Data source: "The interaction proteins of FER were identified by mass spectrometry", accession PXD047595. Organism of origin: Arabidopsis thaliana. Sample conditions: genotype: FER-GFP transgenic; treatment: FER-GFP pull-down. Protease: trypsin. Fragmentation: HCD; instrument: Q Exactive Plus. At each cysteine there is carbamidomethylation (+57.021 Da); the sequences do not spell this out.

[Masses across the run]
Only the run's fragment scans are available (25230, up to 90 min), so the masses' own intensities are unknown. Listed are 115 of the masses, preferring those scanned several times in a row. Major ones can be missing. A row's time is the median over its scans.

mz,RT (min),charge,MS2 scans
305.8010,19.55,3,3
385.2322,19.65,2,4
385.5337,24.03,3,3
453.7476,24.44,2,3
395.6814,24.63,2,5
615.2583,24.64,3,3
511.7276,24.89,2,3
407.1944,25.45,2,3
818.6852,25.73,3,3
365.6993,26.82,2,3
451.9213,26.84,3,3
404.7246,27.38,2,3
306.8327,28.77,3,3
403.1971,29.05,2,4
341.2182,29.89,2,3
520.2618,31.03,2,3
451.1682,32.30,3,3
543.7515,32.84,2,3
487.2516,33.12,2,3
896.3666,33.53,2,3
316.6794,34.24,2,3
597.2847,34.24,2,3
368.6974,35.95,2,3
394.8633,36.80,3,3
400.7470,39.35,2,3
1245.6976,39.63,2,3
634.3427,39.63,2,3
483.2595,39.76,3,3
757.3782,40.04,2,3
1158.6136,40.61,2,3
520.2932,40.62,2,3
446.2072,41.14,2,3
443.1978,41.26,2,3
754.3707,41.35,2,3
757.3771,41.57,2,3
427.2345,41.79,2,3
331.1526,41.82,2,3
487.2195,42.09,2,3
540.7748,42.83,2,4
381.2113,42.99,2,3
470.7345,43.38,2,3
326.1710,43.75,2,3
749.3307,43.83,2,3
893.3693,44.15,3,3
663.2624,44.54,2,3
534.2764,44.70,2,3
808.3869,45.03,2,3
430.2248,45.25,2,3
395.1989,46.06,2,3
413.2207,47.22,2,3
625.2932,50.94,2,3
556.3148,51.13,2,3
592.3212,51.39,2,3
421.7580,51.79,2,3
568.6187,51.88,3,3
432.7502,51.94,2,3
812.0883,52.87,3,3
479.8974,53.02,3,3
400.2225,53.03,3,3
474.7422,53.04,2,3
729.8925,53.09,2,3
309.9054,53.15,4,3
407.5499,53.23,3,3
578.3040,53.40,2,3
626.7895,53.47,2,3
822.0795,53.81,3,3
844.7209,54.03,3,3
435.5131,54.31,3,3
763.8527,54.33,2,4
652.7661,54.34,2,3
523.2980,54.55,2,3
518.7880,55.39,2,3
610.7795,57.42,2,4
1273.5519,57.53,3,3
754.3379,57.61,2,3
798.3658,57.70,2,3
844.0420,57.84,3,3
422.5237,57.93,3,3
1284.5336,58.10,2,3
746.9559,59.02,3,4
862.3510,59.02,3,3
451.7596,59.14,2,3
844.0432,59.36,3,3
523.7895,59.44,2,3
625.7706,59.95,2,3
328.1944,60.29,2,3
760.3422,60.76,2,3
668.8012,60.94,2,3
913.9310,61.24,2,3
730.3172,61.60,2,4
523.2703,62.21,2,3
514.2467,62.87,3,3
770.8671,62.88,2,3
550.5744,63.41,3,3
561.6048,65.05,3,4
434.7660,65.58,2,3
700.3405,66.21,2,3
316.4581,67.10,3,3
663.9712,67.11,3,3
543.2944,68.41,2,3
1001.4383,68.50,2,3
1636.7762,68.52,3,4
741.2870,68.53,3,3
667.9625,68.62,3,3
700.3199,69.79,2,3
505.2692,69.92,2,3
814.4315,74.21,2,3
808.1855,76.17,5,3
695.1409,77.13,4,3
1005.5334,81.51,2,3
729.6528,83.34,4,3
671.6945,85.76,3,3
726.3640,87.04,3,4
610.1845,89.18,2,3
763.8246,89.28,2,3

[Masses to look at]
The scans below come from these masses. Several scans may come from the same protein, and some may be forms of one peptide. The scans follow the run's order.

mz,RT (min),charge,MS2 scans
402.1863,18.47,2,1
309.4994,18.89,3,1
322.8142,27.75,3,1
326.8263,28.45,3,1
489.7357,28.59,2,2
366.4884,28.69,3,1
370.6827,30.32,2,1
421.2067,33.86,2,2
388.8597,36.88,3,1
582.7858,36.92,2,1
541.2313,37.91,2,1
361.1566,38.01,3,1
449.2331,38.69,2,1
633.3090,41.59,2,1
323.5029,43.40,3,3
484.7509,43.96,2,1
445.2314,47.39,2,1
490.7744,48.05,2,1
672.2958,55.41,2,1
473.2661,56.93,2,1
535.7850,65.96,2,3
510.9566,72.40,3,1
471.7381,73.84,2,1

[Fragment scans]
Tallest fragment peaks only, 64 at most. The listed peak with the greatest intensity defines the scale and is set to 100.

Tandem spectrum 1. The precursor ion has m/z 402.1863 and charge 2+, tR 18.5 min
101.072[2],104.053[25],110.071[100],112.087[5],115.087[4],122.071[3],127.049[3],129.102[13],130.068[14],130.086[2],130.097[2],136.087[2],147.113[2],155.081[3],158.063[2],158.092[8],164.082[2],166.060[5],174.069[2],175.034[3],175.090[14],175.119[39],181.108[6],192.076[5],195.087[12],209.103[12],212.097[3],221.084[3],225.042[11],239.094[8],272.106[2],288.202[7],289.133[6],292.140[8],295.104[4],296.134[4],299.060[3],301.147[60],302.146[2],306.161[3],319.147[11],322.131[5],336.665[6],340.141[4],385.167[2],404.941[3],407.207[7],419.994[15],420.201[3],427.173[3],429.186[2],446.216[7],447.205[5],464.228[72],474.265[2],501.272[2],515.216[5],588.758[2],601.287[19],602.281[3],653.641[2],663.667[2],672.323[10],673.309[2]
Interpreted peaks: [(104.05, "M immonium"), (110.07, "H immonium"), (112.09, "R-17 immonium"), (158.09, "y1-17"), (175.09, "a2"), (175.12, "y1"), (181.11, "AH-28 internal"), (195.09, "HG internal"), (209.10, "AH internal"), (289.13, "y2-17"), (292.14, "y5-18^2"), (296.13, "HGT internal"), (301.15, "y5^2"), (306.16, "y2"), (322.13, "b3-18"), (336.67, "y6^2"), (340.14, "b3"), (407.21, "y3"), (427.17, "HGTM internal"), (446.22, "y4-18"), (447.21, "y4-17"), (464.23, "y4"), (601.29, "y5"), (672.32, "y6")]
Putative peptide: MAHGTMR (confidence 0.99)

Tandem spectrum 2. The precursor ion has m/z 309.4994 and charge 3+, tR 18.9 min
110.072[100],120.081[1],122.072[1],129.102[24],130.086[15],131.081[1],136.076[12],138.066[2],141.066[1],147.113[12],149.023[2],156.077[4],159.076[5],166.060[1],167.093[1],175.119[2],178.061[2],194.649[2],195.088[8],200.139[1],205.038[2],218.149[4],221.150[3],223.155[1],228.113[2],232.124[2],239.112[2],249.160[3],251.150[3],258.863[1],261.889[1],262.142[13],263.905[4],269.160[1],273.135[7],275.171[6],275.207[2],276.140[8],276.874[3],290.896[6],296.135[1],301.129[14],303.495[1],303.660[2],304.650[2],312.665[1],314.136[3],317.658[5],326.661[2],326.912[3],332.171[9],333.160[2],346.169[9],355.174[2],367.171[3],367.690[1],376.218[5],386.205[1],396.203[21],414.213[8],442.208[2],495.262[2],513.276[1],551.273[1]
Interpreted peaks: [(110.07, "H immonium"), (129.10, "y1-18"), (130.09, "y1-17"), (131.08, "TG-28 internal"), (136.08, "Y immonium"), (141.07, "TG-18 internal"), (147.11, "y1"), (159.08, "TG internal"), (200.14, "y2-18"), (218.15, "y2"), (223.16, "LH-28 internal"), (239.11, "HT internal"), (251.15, "LH internal"), (273.14, "a2"), (275.17, "y3"), (276.14, "b4^2"), (296.14, "HTG internal"), (301.13, "b2"), (303.50, "parent-18^3"), (317.66, "b5-18^2"), (326.66, "b5^2"), (346.17, "b6-18^2"), (355.17, "b6^2"), (367.17, "HTGA internal"), (376.22, "y4"), (396.20, "b3-18"), (414.21, "b3"), (495.26, "y5-18"), (513.28, "y5"), (551.27, "b4")]
Putative peptide: HYLHTGAK (confidence 0.99)

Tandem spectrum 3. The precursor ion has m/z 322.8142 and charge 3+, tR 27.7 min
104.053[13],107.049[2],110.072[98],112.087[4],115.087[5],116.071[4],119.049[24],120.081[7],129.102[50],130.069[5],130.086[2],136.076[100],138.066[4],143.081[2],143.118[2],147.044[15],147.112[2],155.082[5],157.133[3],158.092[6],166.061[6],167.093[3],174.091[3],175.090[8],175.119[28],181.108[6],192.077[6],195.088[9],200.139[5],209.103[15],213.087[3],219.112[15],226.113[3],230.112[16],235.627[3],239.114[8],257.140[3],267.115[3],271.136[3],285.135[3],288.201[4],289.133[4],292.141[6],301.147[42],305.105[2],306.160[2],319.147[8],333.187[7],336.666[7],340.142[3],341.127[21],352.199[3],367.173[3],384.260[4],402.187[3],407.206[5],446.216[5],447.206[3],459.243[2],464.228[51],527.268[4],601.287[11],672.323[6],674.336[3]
Compared with scan 1, the neutral mass is about 163.06 Da heavier. Recurring here: scan 1's y1, y2, y3, y4, y5, y5^2, y6 and y6^2.
Interpreted peaks: [(104.05, "M immonium"), (110.07, "H immonium"), (112.09, "R-17 immonium"), (136.08, "Y immonium"), (158.09, "y1-17"), (167.09, "HG-28 internal"), (175.12, "y1"), (181.11, "AH-28 internal"), (195.09, "HG internal"), (209.10, "AH internal"), (267.12, "a2"), (289.13, "y2-17"), (292.14, "y5-18^2"), (301.15, "y5^2"), (306.16, "y2"), (336.67, "y6^2"), (340.14, "MAH internal"), (367.17, "AHGT internal"), (402.19, "y7^2"), (407.21, "y3"), (446.22, "y4-18"), (447.21, "y4-17"), (464.23, "y4"), (601.29, "y5"), (672.32, "y6")]
Putative peptide: YMAHGTMR (confidence 0.99)

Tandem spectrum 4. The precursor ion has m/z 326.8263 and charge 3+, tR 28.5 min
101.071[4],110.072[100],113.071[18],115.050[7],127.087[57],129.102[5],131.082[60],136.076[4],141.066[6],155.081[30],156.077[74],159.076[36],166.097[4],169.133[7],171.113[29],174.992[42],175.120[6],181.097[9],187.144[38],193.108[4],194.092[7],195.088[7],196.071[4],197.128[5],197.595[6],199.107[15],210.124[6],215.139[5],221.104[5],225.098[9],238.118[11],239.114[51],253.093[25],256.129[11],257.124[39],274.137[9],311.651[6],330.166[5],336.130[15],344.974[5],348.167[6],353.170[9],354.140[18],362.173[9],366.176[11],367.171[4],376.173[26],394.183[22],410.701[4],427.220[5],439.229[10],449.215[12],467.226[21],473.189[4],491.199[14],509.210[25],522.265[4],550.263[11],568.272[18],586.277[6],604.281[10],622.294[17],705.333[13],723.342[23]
Interpreted peaks: [(110.07, "H immonium"), (127.09, "GP-28 internal"), (131.08, "a2"), (141.07, "b2-18"), (155.08, "GP internal"), (156.08, "y1"), (159.08, "b2"), (171.11, "PT-28 internal"), (181.10, "PT-18 internal"), (187.14, "TL-28 internal"), (197.13, "TL-18 internal"), (197.60, "y3^2"), (199.11, "PT internal"), (215.14, "TL internal"), (225.10, "DH-28 internal"), (238.12, "b3-18"), (239.11, "y2-18"), (253.09, "DH internal"), (256.13, "b3"), (257.12, "y2"), (274.14, "y7^3"), (311.65, "y5^2"), (330.17, "TLD internal"), (336.13, "DHT-18 internal"), (353.17, "y6-18^2"), (354.14, "DHT internal"), (362.17, "y6^2"), (366.18, "LDH internal"), (376.17, "y3-18"), (394.18, "y3"), (410.70, "y7^2"), (427.22, "PTLD internal"), (467.23, "TLDH internal"), (491.20, "y4-18"), (509.21, "y4"), (604.28, "y5-18"), (622.29, "y5"), (705.33, "y6-18"), (723.34, "y6")]
Putative peptide: TGPTLDHTH (confidence 0.99)

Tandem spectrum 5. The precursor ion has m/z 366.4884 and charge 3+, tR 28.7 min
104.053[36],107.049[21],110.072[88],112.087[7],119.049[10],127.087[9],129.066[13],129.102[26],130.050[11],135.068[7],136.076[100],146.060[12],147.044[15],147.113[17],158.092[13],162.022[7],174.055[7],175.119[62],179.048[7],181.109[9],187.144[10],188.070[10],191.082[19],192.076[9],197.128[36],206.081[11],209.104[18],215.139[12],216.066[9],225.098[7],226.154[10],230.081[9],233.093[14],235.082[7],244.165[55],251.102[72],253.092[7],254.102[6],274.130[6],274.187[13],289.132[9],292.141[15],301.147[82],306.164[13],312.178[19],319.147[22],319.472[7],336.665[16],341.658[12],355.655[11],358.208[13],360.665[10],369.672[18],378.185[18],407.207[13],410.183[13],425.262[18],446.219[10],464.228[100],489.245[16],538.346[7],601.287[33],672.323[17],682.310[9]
Relative to scan 3, the neutral mass is about 131.02 Da heavier. The peaks in common include that scan's y1, y3, y4, y5, y5^2, y6 and y6^2.
Interpreted peaks: [(104.05, "M immonium"), (110.07, "H immonium"), (112.09, "R-17 immonium"), (136.08, "Y immonium"), (158.09, "y1-17"), (175.12, "y1"), (181.11, "AH-28 internal"), (209.10, "AH internal"), (233.09, "TM internal"), (251.10, "a2"), (289.13, "y2-17"), (292.14, "y5-18^2"), (301.15, "y5^2"), (336.67, "y6^2"), (378.19, "y7-64^2"), (407.21, "y3"), (410.18, "y7^2"), (446.22, "y4-18"), (464.23, "y4"), (601.29, "y5"), (672.32, "y6")]
Putative peptide: DYM[Oxidation]AHGTMR (confidence 0.99)

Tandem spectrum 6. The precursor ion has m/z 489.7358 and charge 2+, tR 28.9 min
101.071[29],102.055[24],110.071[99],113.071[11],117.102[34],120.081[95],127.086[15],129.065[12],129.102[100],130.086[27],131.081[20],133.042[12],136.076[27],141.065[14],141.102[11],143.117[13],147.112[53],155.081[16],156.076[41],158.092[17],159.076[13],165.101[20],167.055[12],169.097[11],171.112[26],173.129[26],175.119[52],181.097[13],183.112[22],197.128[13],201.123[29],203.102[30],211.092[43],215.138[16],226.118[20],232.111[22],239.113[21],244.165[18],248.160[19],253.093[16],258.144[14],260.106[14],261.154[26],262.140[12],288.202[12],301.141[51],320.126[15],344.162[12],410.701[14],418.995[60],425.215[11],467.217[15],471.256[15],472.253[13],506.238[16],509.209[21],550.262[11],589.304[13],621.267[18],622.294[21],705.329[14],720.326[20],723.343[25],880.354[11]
The same neutral mass as scan 4, in a different charge state and at about the same time. The peaks in common include that scan's b2, y1, y4, y5, y6 and y7^2.
Interpreted peaks: [(110.07, "H immonium"), (131.08, "a2"), (141.07, "b2-18"), (156.08, "y1"), (159.08, "b2"), (239.11, "y2-18"), (410.70, "y7^2"), (509.21, "y4"), (622.29, "y5"), (705.33, "y6-18"), (723.34, "y6")]
Putative peptide: TGPTLDHTH (confidence 0.85)

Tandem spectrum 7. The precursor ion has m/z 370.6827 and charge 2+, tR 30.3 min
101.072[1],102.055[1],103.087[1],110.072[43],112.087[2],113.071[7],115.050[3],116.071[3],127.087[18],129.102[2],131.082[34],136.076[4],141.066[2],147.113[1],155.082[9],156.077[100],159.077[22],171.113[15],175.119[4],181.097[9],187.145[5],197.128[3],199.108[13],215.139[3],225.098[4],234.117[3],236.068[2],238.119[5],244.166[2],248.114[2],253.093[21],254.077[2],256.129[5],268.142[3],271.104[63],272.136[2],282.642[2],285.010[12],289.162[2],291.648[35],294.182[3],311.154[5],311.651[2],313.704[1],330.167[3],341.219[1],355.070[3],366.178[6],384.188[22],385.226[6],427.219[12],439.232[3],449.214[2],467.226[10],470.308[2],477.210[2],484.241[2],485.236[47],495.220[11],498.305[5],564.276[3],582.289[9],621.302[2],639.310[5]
Against scan 6, this peptide measures about 238.11 Da lighter. Recurring here: scan 6's b2 and y1. Shifted by that mass, divided by the ion's charge: that scan's y4 to 271.10 (y2 here), y5 to 384.19 (y3 here), y6 to 485.24 (y4 here), y7^2 to 291.65 (y5^2 here).
Interpreted peaks: [(110.07, "H immonium"), (127.09, "GP-28 internal"), (131.08, "a2"), (141.07, "b2-18"), (155.08, "GP internal"), (156.08, "y1"), (159.08, "b2"), (171.11, "PT-28 internal"), (181.10, "PT-18 internal"), (187.15, "TL-28 internal"), (197.13, "TL-18 internal"), (199.11, "PT internal"), (215.14, "TL internal"), (234.12, "y4-18^2"), (238.12, "b3-18"), (253.09, "y2-18"), (256.13, "b3"), (271.10, "y2"), (282.64, "y5-18^2"), (291.65, "y5^2"), (311.15, "y6-18^2"), (330.17, "TLD internal"), (366.18, "y3-18"), (384.19, "y3"), (427.22, "PTLD internal"), (467.23, "y4-18"), (485.24, "y4"), (564.28, "y5-18"), (582.29, "y5"), (621.30, "y6-18"), (639.31, "y6")]
Putative peptide: TGPTLDH (confidence 0.99)

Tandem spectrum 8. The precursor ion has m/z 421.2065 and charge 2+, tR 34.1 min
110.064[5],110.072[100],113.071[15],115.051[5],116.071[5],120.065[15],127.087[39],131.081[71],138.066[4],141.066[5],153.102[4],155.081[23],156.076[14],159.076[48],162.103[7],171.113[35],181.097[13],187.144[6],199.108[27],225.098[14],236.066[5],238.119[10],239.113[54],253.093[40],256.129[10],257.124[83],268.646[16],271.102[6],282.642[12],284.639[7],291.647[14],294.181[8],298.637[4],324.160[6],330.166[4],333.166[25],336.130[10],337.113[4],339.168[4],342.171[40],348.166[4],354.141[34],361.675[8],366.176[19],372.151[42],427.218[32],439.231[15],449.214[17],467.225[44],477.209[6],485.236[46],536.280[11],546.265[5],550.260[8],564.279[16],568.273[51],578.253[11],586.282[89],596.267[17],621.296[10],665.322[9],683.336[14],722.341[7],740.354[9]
Against scan 7, the neutral mass is about 101.05 Da heavier. The peaks in common include scan 7's b2 and b3. Moved by the same mass: scan 7's y1 to 257.12 (y2 here), y2 to 372.15 (y3 here), y3 to 485.24 (y4 here), y4 to 586.28 (y5 here), y5 to 683.34 (y6 here).
Interpreted peaks: [(110.07, "H immonium"), (120.07, "y1"), (127.09, "GP-28 internal"), (131.08, "a2"), (141.07, "b2-18"), (155.08, "GP internal"), (159.08, "b2"), (171.11, "PT-28 internal"), (181.10, "PT-18 internal"), (199.11, "PT internal"), (225.10, "DH-28 internal"), (238.12, "b3-18"), (239.11, "y2-18"), (253.09, "DH internal"), (256.13, "b3"), (257.12, "y2"), (284.64, "y5-18^2"), (330.17, "TLD internal"), (333.17, "y6-18^2"), (339.17, "b4-18"), (342.17, "y6^2"), (354.14, "y3-18"), (361.68, "b7^2"), (366.18, "LDH internal"), (372.15, "y3"), (427.22, "PTLD internal"), (467.23, "y4-18"), (485.24, "y4"), (564.28, "PTLDH internal"), (568.27, "y5-18"), (586.28, "y5"), (665.32, "y6-18"), (683.34, "y6"), (722.34, "b7"), (740.35, "y7")]
Putative peptide: TGPTLDHT (confidence 0.99)

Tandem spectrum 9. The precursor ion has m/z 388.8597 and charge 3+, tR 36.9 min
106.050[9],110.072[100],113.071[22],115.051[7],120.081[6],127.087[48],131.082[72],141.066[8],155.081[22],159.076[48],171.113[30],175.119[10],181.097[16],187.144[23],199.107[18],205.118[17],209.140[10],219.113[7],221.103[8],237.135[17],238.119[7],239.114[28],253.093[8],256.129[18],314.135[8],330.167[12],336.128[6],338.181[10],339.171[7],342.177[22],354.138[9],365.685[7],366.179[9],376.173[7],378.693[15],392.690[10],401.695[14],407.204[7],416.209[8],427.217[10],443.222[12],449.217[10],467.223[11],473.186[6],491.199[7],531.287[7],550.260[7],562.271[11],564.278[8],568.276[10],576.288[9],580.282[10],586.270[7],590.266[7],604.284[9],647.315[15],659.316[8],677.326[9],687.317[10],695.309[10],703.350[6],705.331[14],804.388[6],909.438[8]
Against scan 4, this peptide measures about 186.10 Da heavier. Shared peaks include scan 4's b2 and b3. Moved by the same mass: scan 4's y1 to 342.18 (y3 here), y2 to 443.22 (y4 here), y3 to 580.28 (y5 here), y4 to 695.31 (y6 here), y6 to 909.44 (y8 here).
Interpreted peaks: [(106.05, "y1"), (110.07, "H immonium"), (131.08, "a2"), (141.07, "b2-18"), (159.08, "b2"), (205.12, "y2"), (238.12, "b3-18"), (256.13, "b3"), (330.17, "TLD internal"), (336.13, "DHT-18 internal"), (338.18, "THV internal"), (342.18, "y3"), (354.14, "DHT internal"), (366.18, "LDH internal"), (376.17, "HTH internal"), (427.22, "PTLD internal"), (443.22, "y4"), (467.22, "TLDH internal"), (491.20, "DHTH internal"), (562.27, "y5-18"), (564.28, "PTLDH internal"), (580.28, "y5"), (695.31, "y6"), (909.44, "y8")]
Putative peptide: TGPTLDHTHVS (confidence 0.99)

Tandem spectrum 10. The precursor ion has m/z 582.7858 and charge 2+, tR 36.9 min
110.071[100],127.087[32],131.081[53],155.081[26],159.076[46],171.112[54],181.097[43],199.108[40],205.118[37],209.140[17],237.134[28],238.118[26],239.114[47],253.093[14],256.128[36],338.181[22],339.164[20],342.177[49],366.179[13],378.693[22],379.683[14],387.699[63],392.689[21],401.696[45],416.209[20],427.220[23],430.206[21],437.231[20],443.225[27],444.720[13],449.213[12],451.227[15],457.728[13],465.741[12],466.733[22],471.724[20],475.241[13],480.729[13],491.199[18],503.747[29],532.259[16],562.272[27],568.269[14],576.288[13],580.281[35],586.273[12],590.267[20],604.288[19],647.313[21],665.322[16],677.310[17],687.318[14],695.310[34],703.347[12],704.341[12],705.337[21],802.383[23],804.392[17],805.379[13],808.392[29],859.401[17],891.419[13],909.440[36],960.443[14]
The same neutral mass as scan 9, in a different charge state and at about the same time. Shared peaks include that scan's b2, b3, y2, y3, y4, y5, y6 and y8.
Interpreted peaks: [(110.07, "H immonium"), (127.09, "GP-28 internal"), (131.08, "a2"), (155.08, "GP internal"), (159.08, "b2"), (171.11, "PT-28 internal"), (181.10, "PT-18 internal"), (199.11, "PT internal"), (205.12, "y2"), (209.14, "HV-28 internal"), (237.13, "HV internal"), (238.12, "b3-18"), (239.11, "HT internal"), (253.09, "DH internal"), (256.13, "b3"), (338.18, "THV internal"), (339.16, "b4-18"), (342.18, "y3"), (366.18, "LDH internal"), (427.22, "PTLD internal"), (443.23, "y4"), (471.72, "b9-18^2"), (475.24, "HTHV internal"), (480.73, "b9^2"), (491.20, "DHTH internal"), (503.75, "y9^2"), (532.26, "y10^2"), (562.27, "y5-18"), (580.28, "y5"), (665.32, "PTLDHT internal"), (695.31, "y6"), (704.34, "b7-18"), (805.38, "b8-18"), (808.39, "y7"), (891.42, "y8-18"), (909.44, "y8"), (960.44, "b9")]
Putative peptide: TGPTLDHTHVS (confidence 0.99)

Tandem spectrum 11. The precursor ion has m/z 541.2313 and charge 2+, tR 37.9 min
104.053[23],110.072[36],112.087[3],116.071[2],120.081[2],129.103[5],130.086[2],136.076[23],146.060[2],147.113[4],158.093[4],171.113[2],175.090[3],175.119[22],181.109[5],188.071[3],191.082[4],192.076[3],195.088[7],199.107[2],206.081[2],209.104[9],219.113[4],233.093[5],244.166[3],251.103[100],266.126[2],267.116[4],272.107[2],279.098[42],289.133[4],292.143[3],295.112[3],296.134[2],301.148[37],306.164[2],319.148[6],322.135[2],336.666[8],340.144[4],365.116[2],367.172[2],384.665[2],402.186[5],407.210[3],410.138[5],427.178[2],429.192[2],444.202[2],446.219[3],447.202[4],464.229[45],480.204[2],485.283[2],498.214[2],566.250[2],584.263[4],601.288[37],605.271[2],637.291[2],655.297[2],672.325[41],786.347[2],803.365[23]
Relative to scan 5, this peptide measures about 16.00 Da lighter. The peaks in common include scan 5's y1, y3, y4, y5, y5^2, y6 and y6^2. Shifted by that mass, divided by the ion's charge: that scan's y7^2 to 402.19.
Interpreted peaks: [(104.05, "M immonium"), (110.07, "H immonium"), (112.09, "R-17 immonium"), (136.08, "Y immonium"), (158.09, "y1-17"), (175.12, "y1"), (181.11, "AH-28 internal"), (195.09, "HG internal"), (209.10, "AH internal"), (251.10, "a2"), (266.13, "AHG internal"), (267.12, "YM-28 internal"), (279.10, "b2"), (289.13, "y2-17"), (292.14, "y5-18^2"), (295.11, "YM internal"), (296.13, "HGT internal"), (301.15, "y5^2"), (336.67, "y6^2"), (340.14, "MAH internal"), (367.17, "AHGT internal"), (402.19, "y7^2"), (407.21, "y3"), (410.14, "b3"), (427.18, "HGTM internal"), (446.22, "y4-18"), (447.20, "y4-17"), (464.23, "y4"), (584.26, "y5-17"), (601.29, "y5"), (655.30, "y6-17"), (672.33, "y6"), (803.37, "y7")]
Putative peptide: DYMAHGTMR (confidence 0.99)

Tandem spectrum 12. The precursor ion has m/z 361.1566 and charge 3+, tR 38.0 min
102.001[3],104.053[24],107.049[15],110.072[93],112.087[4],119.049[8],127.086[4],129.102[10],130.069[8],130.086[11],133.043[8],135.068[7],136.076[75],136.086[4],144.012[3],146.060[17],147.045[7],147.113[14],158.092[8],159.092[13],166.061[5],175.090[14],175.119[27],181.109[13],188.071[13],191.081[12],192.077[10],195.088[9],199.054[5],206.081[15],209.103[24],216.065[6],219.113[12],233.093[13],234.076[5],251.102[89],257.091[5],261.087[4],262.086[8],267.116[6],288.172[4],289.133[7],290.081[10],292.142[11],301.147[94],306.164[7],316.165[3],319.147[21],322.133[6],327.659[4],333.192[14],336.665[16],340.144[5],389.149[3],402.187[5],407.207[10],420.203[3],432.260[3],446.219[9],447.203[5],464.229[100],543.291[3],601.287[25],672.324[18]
The same neutral mass as scan 11, in a different charge state and at about the same time. Shared peaks include that scan's y1, y3, y4, y5, y5^2, y6, y6^2 and y7^2.
Interpreted peaks: [(104.05, "M immonium"), (110.07, "H immonium"), (112.09, "R-17 immonium"), (136.08, "Y immonium"), (158.09, "y1-17"), (175.12, "y1"), (181.11, "AH-28 internal"), (195.09, "HG internal"), (209.10, "AH internal"), (251.10, "a2"), (261.09, "b2-18"), (289.13, "y2-17"), (292.14, "y5-18^2"), (301.15, "y5^2"), (327.66, "y6-18^2"), (336.67, "y6^2"), (340.14, "MAH internal"), (402.19, "y7^2"), (407.21, "y3"), (446.22, "y4-18"), (447.20, "y4-17"), (464.23, "y4"), (601.29, "y5"), (672.32, "y6")]
Putative peptide: DYMAHGTMR (confidence 0.99)

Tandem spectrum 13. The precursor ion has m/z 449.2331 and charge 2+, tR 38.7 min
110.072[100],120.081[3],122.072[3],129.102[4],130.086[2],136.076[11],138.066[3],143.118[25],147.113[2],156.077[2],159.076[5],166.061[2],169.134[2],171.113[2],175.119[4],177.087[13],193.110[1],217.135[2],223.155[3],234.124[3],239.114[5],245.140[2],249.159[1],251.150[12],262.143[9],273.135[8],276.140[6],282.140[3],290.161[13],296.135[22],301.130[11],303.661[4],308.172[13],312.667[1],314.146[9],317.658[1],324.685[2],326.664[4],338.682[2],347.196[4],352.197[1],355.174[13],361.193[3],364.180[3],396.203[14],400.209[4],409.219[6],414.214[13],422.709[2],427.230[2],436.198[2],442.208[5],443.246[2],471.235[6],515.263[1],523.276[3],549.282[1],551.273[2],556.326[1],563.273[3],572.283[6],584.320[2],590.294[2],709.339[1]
Interpreted peaks: [(110.07, "H immonium"), (136.08, "Y immonium"), (143.12, "a2"), (159.08, "y2-18"), (171.11, "b2"), (177.09, "y2"), (223.16, "LH-28 internal"), (239.11, "HT internal"), (251.15, "LH internal"), (273.14, "HY-28 internal"), (290.16, "b3-18"), (296.14, "y3-18"), (301.13, "HY internal"), (308.17, "b3"), (314.15, "y3"), (352.20, "LHT internal"), (355.17, "y6-18^2"), (361.19, "b6^2"), (364.18, "y6^2"), (409.22, "y4-18"), (414.21, "LHY internal"), (427.23, "y4"), (471.24, "b4"), (515.26, "YLHT internal"), (551.27, "HYLH internal"), (556.33, "a5"), (572.28, "y5-18"), (584.32, "b5"), (590.29, "y5"), (709.34, "y6-18")]
Putative peptide: GLHYLHTG (confidence 0.98)

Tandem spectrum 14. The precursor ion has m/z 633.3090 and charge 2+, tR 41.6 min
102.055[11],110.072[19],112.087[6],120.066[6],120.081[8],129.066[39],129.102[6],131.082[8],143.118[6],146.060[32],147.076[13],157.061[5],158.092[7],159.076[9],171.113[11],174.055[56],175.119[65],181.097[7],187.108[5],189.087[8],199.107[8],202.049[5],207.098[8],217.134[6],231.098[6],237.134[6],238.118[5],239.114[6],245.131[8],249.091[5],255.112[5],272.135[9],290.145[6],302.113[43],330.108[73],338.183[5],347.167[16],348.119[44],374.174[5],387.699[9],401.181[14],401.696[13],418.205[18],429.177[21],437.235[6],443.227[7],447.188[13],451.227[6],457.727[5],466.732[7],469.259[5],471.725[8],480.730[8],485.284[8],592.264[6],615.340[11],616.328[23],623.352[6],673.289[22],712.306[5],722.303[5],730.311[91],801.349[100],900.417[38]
Interpreted peaks: [(102.06, "y1-18"), (110.07, "H immonium"), (120.07, "y1"), (131.08, "a2"), (159.08, "b2"), (189.09, "y2-18"), (207.10, "y2"), (238.12, "b3-18"), (443.23, "y4"), (471.73, "b9-18^2"), (480.73, "b9^2")]
Putative peptide: TGPTLDHTHVST (confidence 0.40)

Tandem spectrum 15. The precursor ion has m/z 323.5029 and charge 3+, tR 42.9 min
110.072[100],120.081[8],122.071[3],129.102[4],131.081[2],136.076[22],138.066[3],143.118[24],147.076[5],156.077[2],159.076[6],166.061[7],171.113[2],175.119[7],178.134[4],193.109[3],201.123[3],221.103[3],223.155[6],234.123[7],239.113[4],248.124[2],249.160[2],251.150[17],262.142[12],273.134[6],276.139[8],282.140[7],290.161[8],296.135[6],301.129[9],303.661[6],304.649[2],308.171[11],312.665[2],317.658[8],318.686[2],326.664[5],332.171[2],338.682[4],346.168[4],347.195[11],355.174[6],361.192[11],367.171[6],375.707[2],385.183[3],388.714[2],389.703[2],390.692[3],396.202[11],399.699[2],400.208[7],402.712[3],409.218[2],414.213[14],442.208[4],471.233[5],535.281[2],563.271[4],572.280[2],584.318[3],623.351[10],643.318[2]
Against scan 13, this peptide measures about 71.04 Da heavier. Recurring here: scan 13's b2, b3, b4, b5 and b6^2. Shifted by that mass, divided by the ion's charge: scan 13's y2 to 248.12 (y3 here), y3 to 385.18 (y4 here), y6^2 to 399.70 (y7^2 here).
Interpreted peaks: [(110.07, "H immonium"), (131.08, "TG-28 internal"), (136.08, "Y immonium"), (143.12, "a2"), (147.08, "y2"), (159.08, "TG internal"), (171.11, "b2"), (221.10, "HT-18 internal"), (223.16, "LH-28 internal"), (239.11, "HT internal"), (248.12, "y3"), (251.15, "LH internal"), (273.13, "HY-28 internal"), (290.16, "b3-18"), (296.14, "HTG internal"), (301.13, "HY internal"), (308.17, "b3"), (361.19, "b6^2"), (367.17, "y4-18"), (385.18, "y4"), (390.69, "y7-18^2"), (399.70, "y7^2"), (402.71, "b7-18^2"), (409.22, "LHTG internal"), (414.21, "LHY internal"), (471.23, "b4"), (584.32, "b5"), (643.32, "y6-18")]
Putative peptide: GLHYLHTGA (confidence 0.99)

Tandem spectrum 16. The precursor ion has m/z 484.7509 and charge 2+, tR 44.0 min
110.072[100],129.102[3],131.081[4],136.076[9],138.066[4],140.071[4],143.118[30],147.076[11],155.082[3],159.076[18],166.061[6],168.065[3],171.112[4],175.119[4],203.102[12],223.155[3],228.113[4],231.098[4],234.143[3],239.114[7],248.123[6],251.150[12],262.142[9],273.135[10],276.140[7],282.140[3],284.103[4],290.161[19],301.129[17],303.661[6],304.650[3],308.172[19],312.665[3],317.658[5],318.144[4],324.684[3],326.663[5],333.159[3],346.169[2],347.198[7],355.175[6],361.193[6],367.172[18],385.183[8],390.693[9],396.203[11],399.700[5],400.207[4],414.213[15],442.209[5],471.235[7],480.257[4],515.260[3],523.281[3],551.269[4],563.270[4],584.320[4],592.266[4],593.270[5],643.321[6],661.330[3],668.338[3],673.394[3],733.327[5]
Same neutral mass as scan 15, in a different charge state. The peaks in common include scan 15's b3, b4, b5, b6^2, y2, y3, y4 and y7^2.
Interpreted peaks: [(110.07, "H immonium"), (131.08, "TG-28 internal"), (136.08, "Y immonium"), (143.12, "a2"), (147.08, "y2"), (159.08, "TG internal"), (171.11, "b2"), (223.16, "LH-28 internal"), (239.11, "HT internal"), (248.12, "y3"), (251.15, "LH internal"), (273.14, "HY-28 internal"), (290.16, "b3-18"), (301.13, "HY internal"), (308.17, "b3"), (361.19, "b6^2"), (367.17, "y4-18"), (385.18, "y4"), (390.69, "y7-18^2"), (399.70, "y7^2"), (414.21, "LHY internal"), (471.24, "b4"), (480.26, "y5-18"), (515.26, "YLHT internal"), (551.27, "HYLH internal"), (584.32, "b5"), (643.32, "y6-18"), (661.33, "y6")]
Putative peptide: GLHYLHTGA (confidence 0.99)

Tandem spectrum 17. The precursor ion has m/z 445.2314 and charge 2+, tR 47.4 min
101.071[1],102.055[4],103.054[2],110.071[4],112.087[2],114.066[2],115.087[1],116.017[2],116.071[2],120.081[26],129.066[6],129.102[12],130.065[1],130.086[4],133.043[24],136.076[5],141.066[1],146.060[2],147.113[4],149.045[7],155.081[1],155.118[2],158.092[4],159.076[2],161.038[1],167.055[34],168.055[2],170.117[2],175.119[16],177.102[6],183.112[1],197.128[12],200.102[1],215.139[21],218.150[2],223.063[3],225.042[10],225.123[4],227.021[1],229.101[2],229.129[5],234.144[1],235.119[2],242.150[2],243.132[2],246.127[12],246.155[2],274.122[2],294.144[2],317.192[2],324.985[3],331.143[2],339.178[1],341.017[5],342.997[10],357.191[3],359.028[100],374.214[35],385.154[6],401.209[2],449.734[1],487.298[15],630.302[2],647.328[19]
Interpreted peaks: [(102.06, "a1"), (112.09, "R-17 immonium"), (133.04, "C(cam) immonium"), (158.09, "y1-17"), (175.12, "y1"), (200.10, "GAA internal"), (215.14, "a2"), (225.12, "b2-18"), (229.13, "y2-17"), (242.15, "IGA internal"), (243.13, "b2"), (246.16, "y2"), (317.19, "y3"), (331.14, "CIG internal"), (357.19, "y4-17"), (374.21, "y4"), (385.15, "b3-18"), (487.30, "y5"), (630.30, "y6-17"), (647.33, "y6")]
Putative peptide: EICIGAAR (confidence 0.99)

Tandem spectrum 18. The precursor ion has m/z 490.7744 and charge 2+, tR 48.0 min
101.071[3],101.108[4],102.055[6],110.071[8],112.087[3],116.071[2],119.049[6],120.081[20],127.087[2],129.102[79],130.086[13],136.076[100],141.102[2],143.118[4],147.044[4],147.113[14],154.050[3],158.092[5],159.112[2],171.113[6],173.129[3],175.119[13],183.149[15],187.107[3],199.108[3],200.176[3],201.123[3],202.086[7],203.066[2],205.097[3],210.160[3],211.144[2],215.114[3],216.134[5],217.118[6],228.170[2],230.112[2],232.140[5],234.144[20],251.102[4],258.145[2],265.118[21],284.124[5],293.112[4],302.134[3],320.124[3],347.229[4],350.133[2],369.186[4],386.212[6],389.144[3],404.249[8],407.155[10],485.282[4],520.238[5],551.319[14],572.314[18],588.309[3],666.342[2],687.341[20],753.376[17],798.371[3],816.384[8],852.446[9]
Interpreted peaks: [(101.11, "a1"), (120.08, "F immonium"), (129.10, "y1-18"), (130.09, "y1-17"), (147.11, "y1"), (200.18, "a2"), (210.16, "b2-18"), (211.14, "b2-17"), (216.13, "y2-18"), (217.12, "y2-17"), (228.17, "b2"), (234.14, "y2"), (258.15, "GLS internal"), (284.12, "VSD-18 internal"), (302.13, "VSD internal"), (320.12, "DFG internal"), (347.23, "y3"), (350.13, "SDF internal"), (404.25, "y4"), (407.16, "SDFG internal"), (551.32, "y5"), (666.34, "y6"), (753.38, "y7"), (852.45, "y8")]
Putative peptide: KVSDFGLSK (confidence 0.99)

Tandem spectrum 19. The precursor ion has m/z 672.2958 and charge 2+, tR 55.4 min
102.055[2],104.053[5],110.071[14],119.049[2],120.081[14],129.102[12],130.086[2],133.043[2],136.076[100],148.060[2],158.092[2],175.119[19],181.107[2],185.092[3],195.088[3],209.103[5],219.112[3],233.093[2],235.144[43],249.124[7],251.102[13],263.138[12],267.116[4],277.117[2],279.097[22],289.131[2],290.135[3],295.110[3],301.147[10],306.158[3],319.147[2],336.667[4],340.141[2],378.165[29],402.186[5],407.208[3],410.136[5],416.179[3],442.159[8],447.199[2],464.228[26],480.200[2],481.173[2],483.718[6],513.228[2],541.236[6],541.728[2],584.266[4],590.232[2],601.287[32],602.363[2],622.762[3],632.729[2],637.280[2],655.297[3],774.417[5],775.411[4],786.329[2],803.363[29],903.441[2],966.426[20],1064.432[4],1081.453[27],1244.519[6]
Against scan 11, this peptide measures about 262.13 Da heavier. Recurring here: scan 11's y1, y3, y4, y5, y5^2, y6^2, y7 and y7^2.
Interpreted peaks: [(104.05, "M immonium"), (110.07, "H immonium"), (136.08, "Y immonium"), (158.09, "y1-17"), (175.12, "y1"), (181.11, "AH-28 internal"), (195.09, "HG internal"), (209.10, "AH internal"), (235.14, "a2"), (251.10, "YD-28 internal"), (263.14, "b2"), (267.12, "YM-28 internal"), (279.10, "YD internal"), (289.13, "y2-17"), (295.11, "YM internal"), (301.15, "y5^2"), (306.16, "y2"), (336.67, "y6^2"), (340.14, "MAH internal"), (378.17, "b3"), (402.19, "y7^2"), (407.21, "y3"), (410.14, "DYM internal"), (442.16, "YDY internal"), (447.20, "y4-17"), (464.23, "y4"), (481.17, "DYMA internal"), (483.72, "y8^2"), (584.27, "y5-17"), (601.29, "y5"), (622.76, "y10^2"), (655.30, "y6-17"), (803.36, "y7"), (966.43, "y8"), (1064.43, "y9-17"), (1081.45, "y9"), (1244.52, "y10")]
Putative peptide: VYDYMAHGTMR (confidence 0.99)

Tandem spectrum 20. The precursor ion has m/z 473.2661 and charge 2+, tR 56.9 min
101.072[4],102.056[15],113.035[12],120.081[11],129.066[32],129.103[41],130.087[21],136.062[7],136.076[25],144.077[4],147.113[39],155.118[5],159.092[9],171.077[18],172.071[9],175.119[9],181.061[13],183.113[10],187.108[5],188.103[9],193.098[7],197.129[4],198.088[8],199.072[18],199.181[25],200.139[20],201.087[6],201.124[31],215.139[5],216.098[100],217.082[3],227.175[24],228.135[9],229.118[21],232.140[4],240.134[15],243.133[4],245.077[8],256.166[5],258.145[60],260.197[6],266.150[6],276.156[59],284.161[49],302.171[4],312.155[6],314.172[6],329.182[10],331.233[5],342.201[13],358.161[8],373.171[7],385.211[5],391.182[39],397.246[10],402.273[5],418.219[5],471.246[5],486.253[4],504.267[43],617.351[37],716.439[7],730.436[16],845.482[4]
Interpreted peaks: [(102.06, "E immonium"), (129.10, "y1-18"), (130.09, "y1-17"), (147.11, "y1"), (188.10, "a2"), (198.09, "b2-18"), (199.07, "b2-17"), (199.18, "IL-28 internal"), (200.14, "NI-28 internal"), (201.12, "LD-28 internal"), (216.10, "b2"), (217.08, "DE-28 internal"), (227.18, "IL internal"), (228.14, "NI internal"), (229.12, "LD internal"), (245.08, "DE internal"), (258.15, "y2-18"), (276.16, "y2"), (312.16, "b3-17"), (329.18, "b3"), (342.20, "LLD internal"), (358.16, "LDE internal"), (373.17, "y3-18"), (391.18, "y3"), (471.25, "LLDE internal"), (486.25, "y4-18"), (504.27, "y4"), (617.35, "y5"), (730.44, "y6")]
Putative peptide: TNILLDEK (confidence 0.99)

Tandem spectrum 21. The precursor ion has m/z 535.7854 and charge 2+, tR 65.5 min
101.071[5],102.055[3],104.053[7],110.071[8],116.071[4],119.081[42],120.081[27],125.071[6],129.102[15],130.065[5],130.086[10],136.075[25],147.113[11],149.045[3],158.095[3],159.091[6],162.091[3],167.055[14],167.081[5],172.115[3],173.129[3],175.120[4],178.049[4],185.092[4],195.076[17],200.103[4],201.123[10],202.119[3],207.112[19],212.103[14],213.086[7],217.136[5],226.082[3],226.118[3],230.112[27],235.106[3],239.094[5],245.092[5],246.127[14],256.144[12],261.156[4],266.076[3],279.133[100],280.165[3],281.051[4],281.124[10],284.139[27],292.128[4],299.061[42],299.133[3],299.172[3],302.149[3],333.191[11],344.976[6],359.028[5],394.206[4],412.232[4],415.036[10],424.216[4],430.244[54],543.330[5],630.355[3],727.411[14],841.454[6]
Interpreted peaks: [(101.07, "Q immonium"), (129.10, "y1-18"), (130.09, "y1-17"), (147.11, "y1"), (159.09, "W immonium"), (202.12, "a2"), (212.10, "b2-18"), (213.09, "b2-17"), (230.11, "b2"), (281.12, "NPS-18 internal"), (299.13, "NPS internal"), (333.19, "y2"), (412.23, "y3-18"), (430.24, "y3"), (543.33, "y4"), (630.36, "y5"), (727.41, "y6"), (841.45, "y7")]
Putative peptide: TQNPSLPWK (confidence 0.99)

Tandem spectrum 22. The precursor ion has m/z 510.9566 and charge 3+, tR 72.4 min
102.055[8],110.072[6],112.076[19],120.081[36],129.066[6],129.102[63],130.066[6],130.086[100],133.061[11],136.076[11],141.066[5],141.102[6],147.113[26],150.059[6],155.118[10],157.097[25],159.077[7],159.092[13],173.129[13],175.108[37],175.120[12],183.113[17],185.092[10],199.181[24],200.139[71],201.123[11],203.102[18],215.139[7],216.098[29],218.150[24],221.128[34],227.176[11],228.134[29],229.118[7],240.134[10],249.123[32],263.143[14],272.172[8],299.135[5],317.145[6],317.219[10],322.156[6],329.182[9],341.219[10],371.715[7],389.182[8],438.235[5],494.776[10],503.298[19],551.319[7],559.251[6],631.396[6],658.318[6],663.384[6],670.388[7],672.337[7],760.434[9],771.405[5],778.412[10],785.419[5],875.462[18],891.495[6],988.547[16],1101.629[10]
Interpreted peaks: [(102.06, "E immonium"), (129.10, "y1-18"), (130.09, "y1-17"), (147.11, "y1"), (159.09, "W immonium"), (175.11, "a2"), (185.09, "b2-18"), (200.14, "y2-18"), (201.12, "y2-17"), (203.10, "b2"), (218.15, "y2"), (299.14, "b3-18"), (317.15, "b3"), (317.22, "y3"), (329.18, "TNI internal"), (341.22, "NIL internal"), (371.72, "y6-18^2"), (438.24, "y7^2"), (494.78, "y8^2"), (503.30, "y4"), (551.32, "y9^2"), (559.25, "DEKW internal"), (631.40, "y5"), (760.43, "y6"), (875.46, "y7"), (988.55, "y8"), (1101.63, "y9")]
Putative peptide: TTNILLDEKWVAK (confidence 0.99)

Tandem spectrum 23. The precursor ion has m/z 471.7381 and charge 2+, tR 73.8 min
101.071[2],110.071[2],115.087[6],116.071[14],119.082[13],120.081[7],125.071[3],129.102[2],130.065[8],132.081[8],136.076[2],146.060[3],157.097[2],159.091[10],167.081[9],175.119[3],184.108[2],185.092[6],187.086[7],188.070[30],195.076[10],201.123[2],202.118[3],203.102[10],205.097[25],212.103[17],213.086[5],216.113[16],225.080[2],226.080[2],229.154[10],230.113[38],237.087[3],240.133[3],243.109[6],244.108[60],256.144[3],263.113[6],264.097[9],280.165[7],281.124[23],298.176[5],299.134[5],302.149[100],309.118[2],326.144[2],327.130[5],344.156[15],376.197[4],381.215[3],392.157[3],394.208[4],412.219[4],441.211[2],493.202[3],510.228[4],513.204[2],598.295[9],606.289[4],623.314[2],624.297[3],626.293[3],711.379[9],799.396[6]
Relative to scan 21, this peptide measures about 128.09 Da lighter. Shared peaks include scan 21's b2. Moved by the same mass: scan 21's y2 to 205.10 (y1 here), y3 to 302.15 (y2 here).
Interpreted peaks: [(101.07, "Q immonium"), (159.09, "W immonium"), (187.09, "y1-18"), (202.12, "a2"), (205.10, "y1"), (212.10, "b2-18"), (213.09, "b2-17"), (230.11, "b2"), (280.17, "PSL-18 internal"), (281.12, "NPS-18 internal"), (298.18, "PSL internal"), (299.13, "NPS internal"), (302.15, "y2"), (326.14, "b3-18"), (327.13, "b3-17"), (344.16, "b3"), (412.22, "NPSL internal"), (441.21, "b4"), (510.23, "b5-18"), (623.31, "b6-18"), (624.30, "b6-17")]
Putative peptide: TQNPSLPW (confidence 0.99)

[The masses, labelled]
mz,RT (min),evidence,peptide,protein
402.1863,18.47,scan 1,MAHGTMR,FER
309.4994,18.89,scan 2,HYLHTGAK,FER (or a close relative)
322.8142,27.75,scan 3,YMAHGTMR,FER
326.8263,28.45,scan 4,TGPTLDHTH,FER
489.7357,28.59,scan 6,TGPTLDHTH,FER
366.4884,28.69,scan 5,DYM[Oxidation]AHGTMR,FER
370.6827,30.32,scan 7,TGPTLDH,FER
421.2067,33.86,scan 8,TGPTLDHT,FER
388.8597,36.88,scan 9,TGPTLDHTHVS,FER
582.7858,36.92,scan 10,TGPTLDHTHVS,FER
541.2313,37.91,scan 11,DYMAHGTMR,FER
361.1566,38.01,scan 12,DYMAHGTMR,FER
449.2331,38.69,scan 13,GLHYLHTG,FER (or a close relative)
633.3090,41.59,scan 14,TGPTLDHTHVST (only a guess),"FER, if the peptide is right"
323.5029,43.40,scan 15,GLHYLHTGA,FER (or a close relative)
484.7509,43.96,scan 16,GLHYLHTGA,FER (or a close relative)
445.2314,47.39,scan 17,EICIGAAR,FER (or a close relative)
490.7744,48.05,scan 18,KVSDFGLSK,FER (or a close relative)
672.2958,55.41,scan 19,VYDYMAHGTMR,FER
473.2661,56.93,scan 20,TNILLDEK,FER (or a close relative)
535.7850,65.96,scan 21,TQNPSLPWK,FER
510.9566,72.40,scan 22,TTNILLDEKWVAK,FER
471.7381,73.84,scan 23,TQNPSLPW,FER

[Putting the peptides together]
- Scans 1, 2, 3, 4, 5, 6, 7, 8, 9, 10, 11, 12, 13, 15, 16, 17, 18, 19, 20, 21, 22 and 23: 17 peptides of Receptor-like protein kinase FERONIA (FER, Q9SCZ4). These scans cover residues 609-619, 625-633, 637-654 and 664-695 of its 895 residues. 6 of the peptides could also come from a close relative. Scan 14 may belong here too.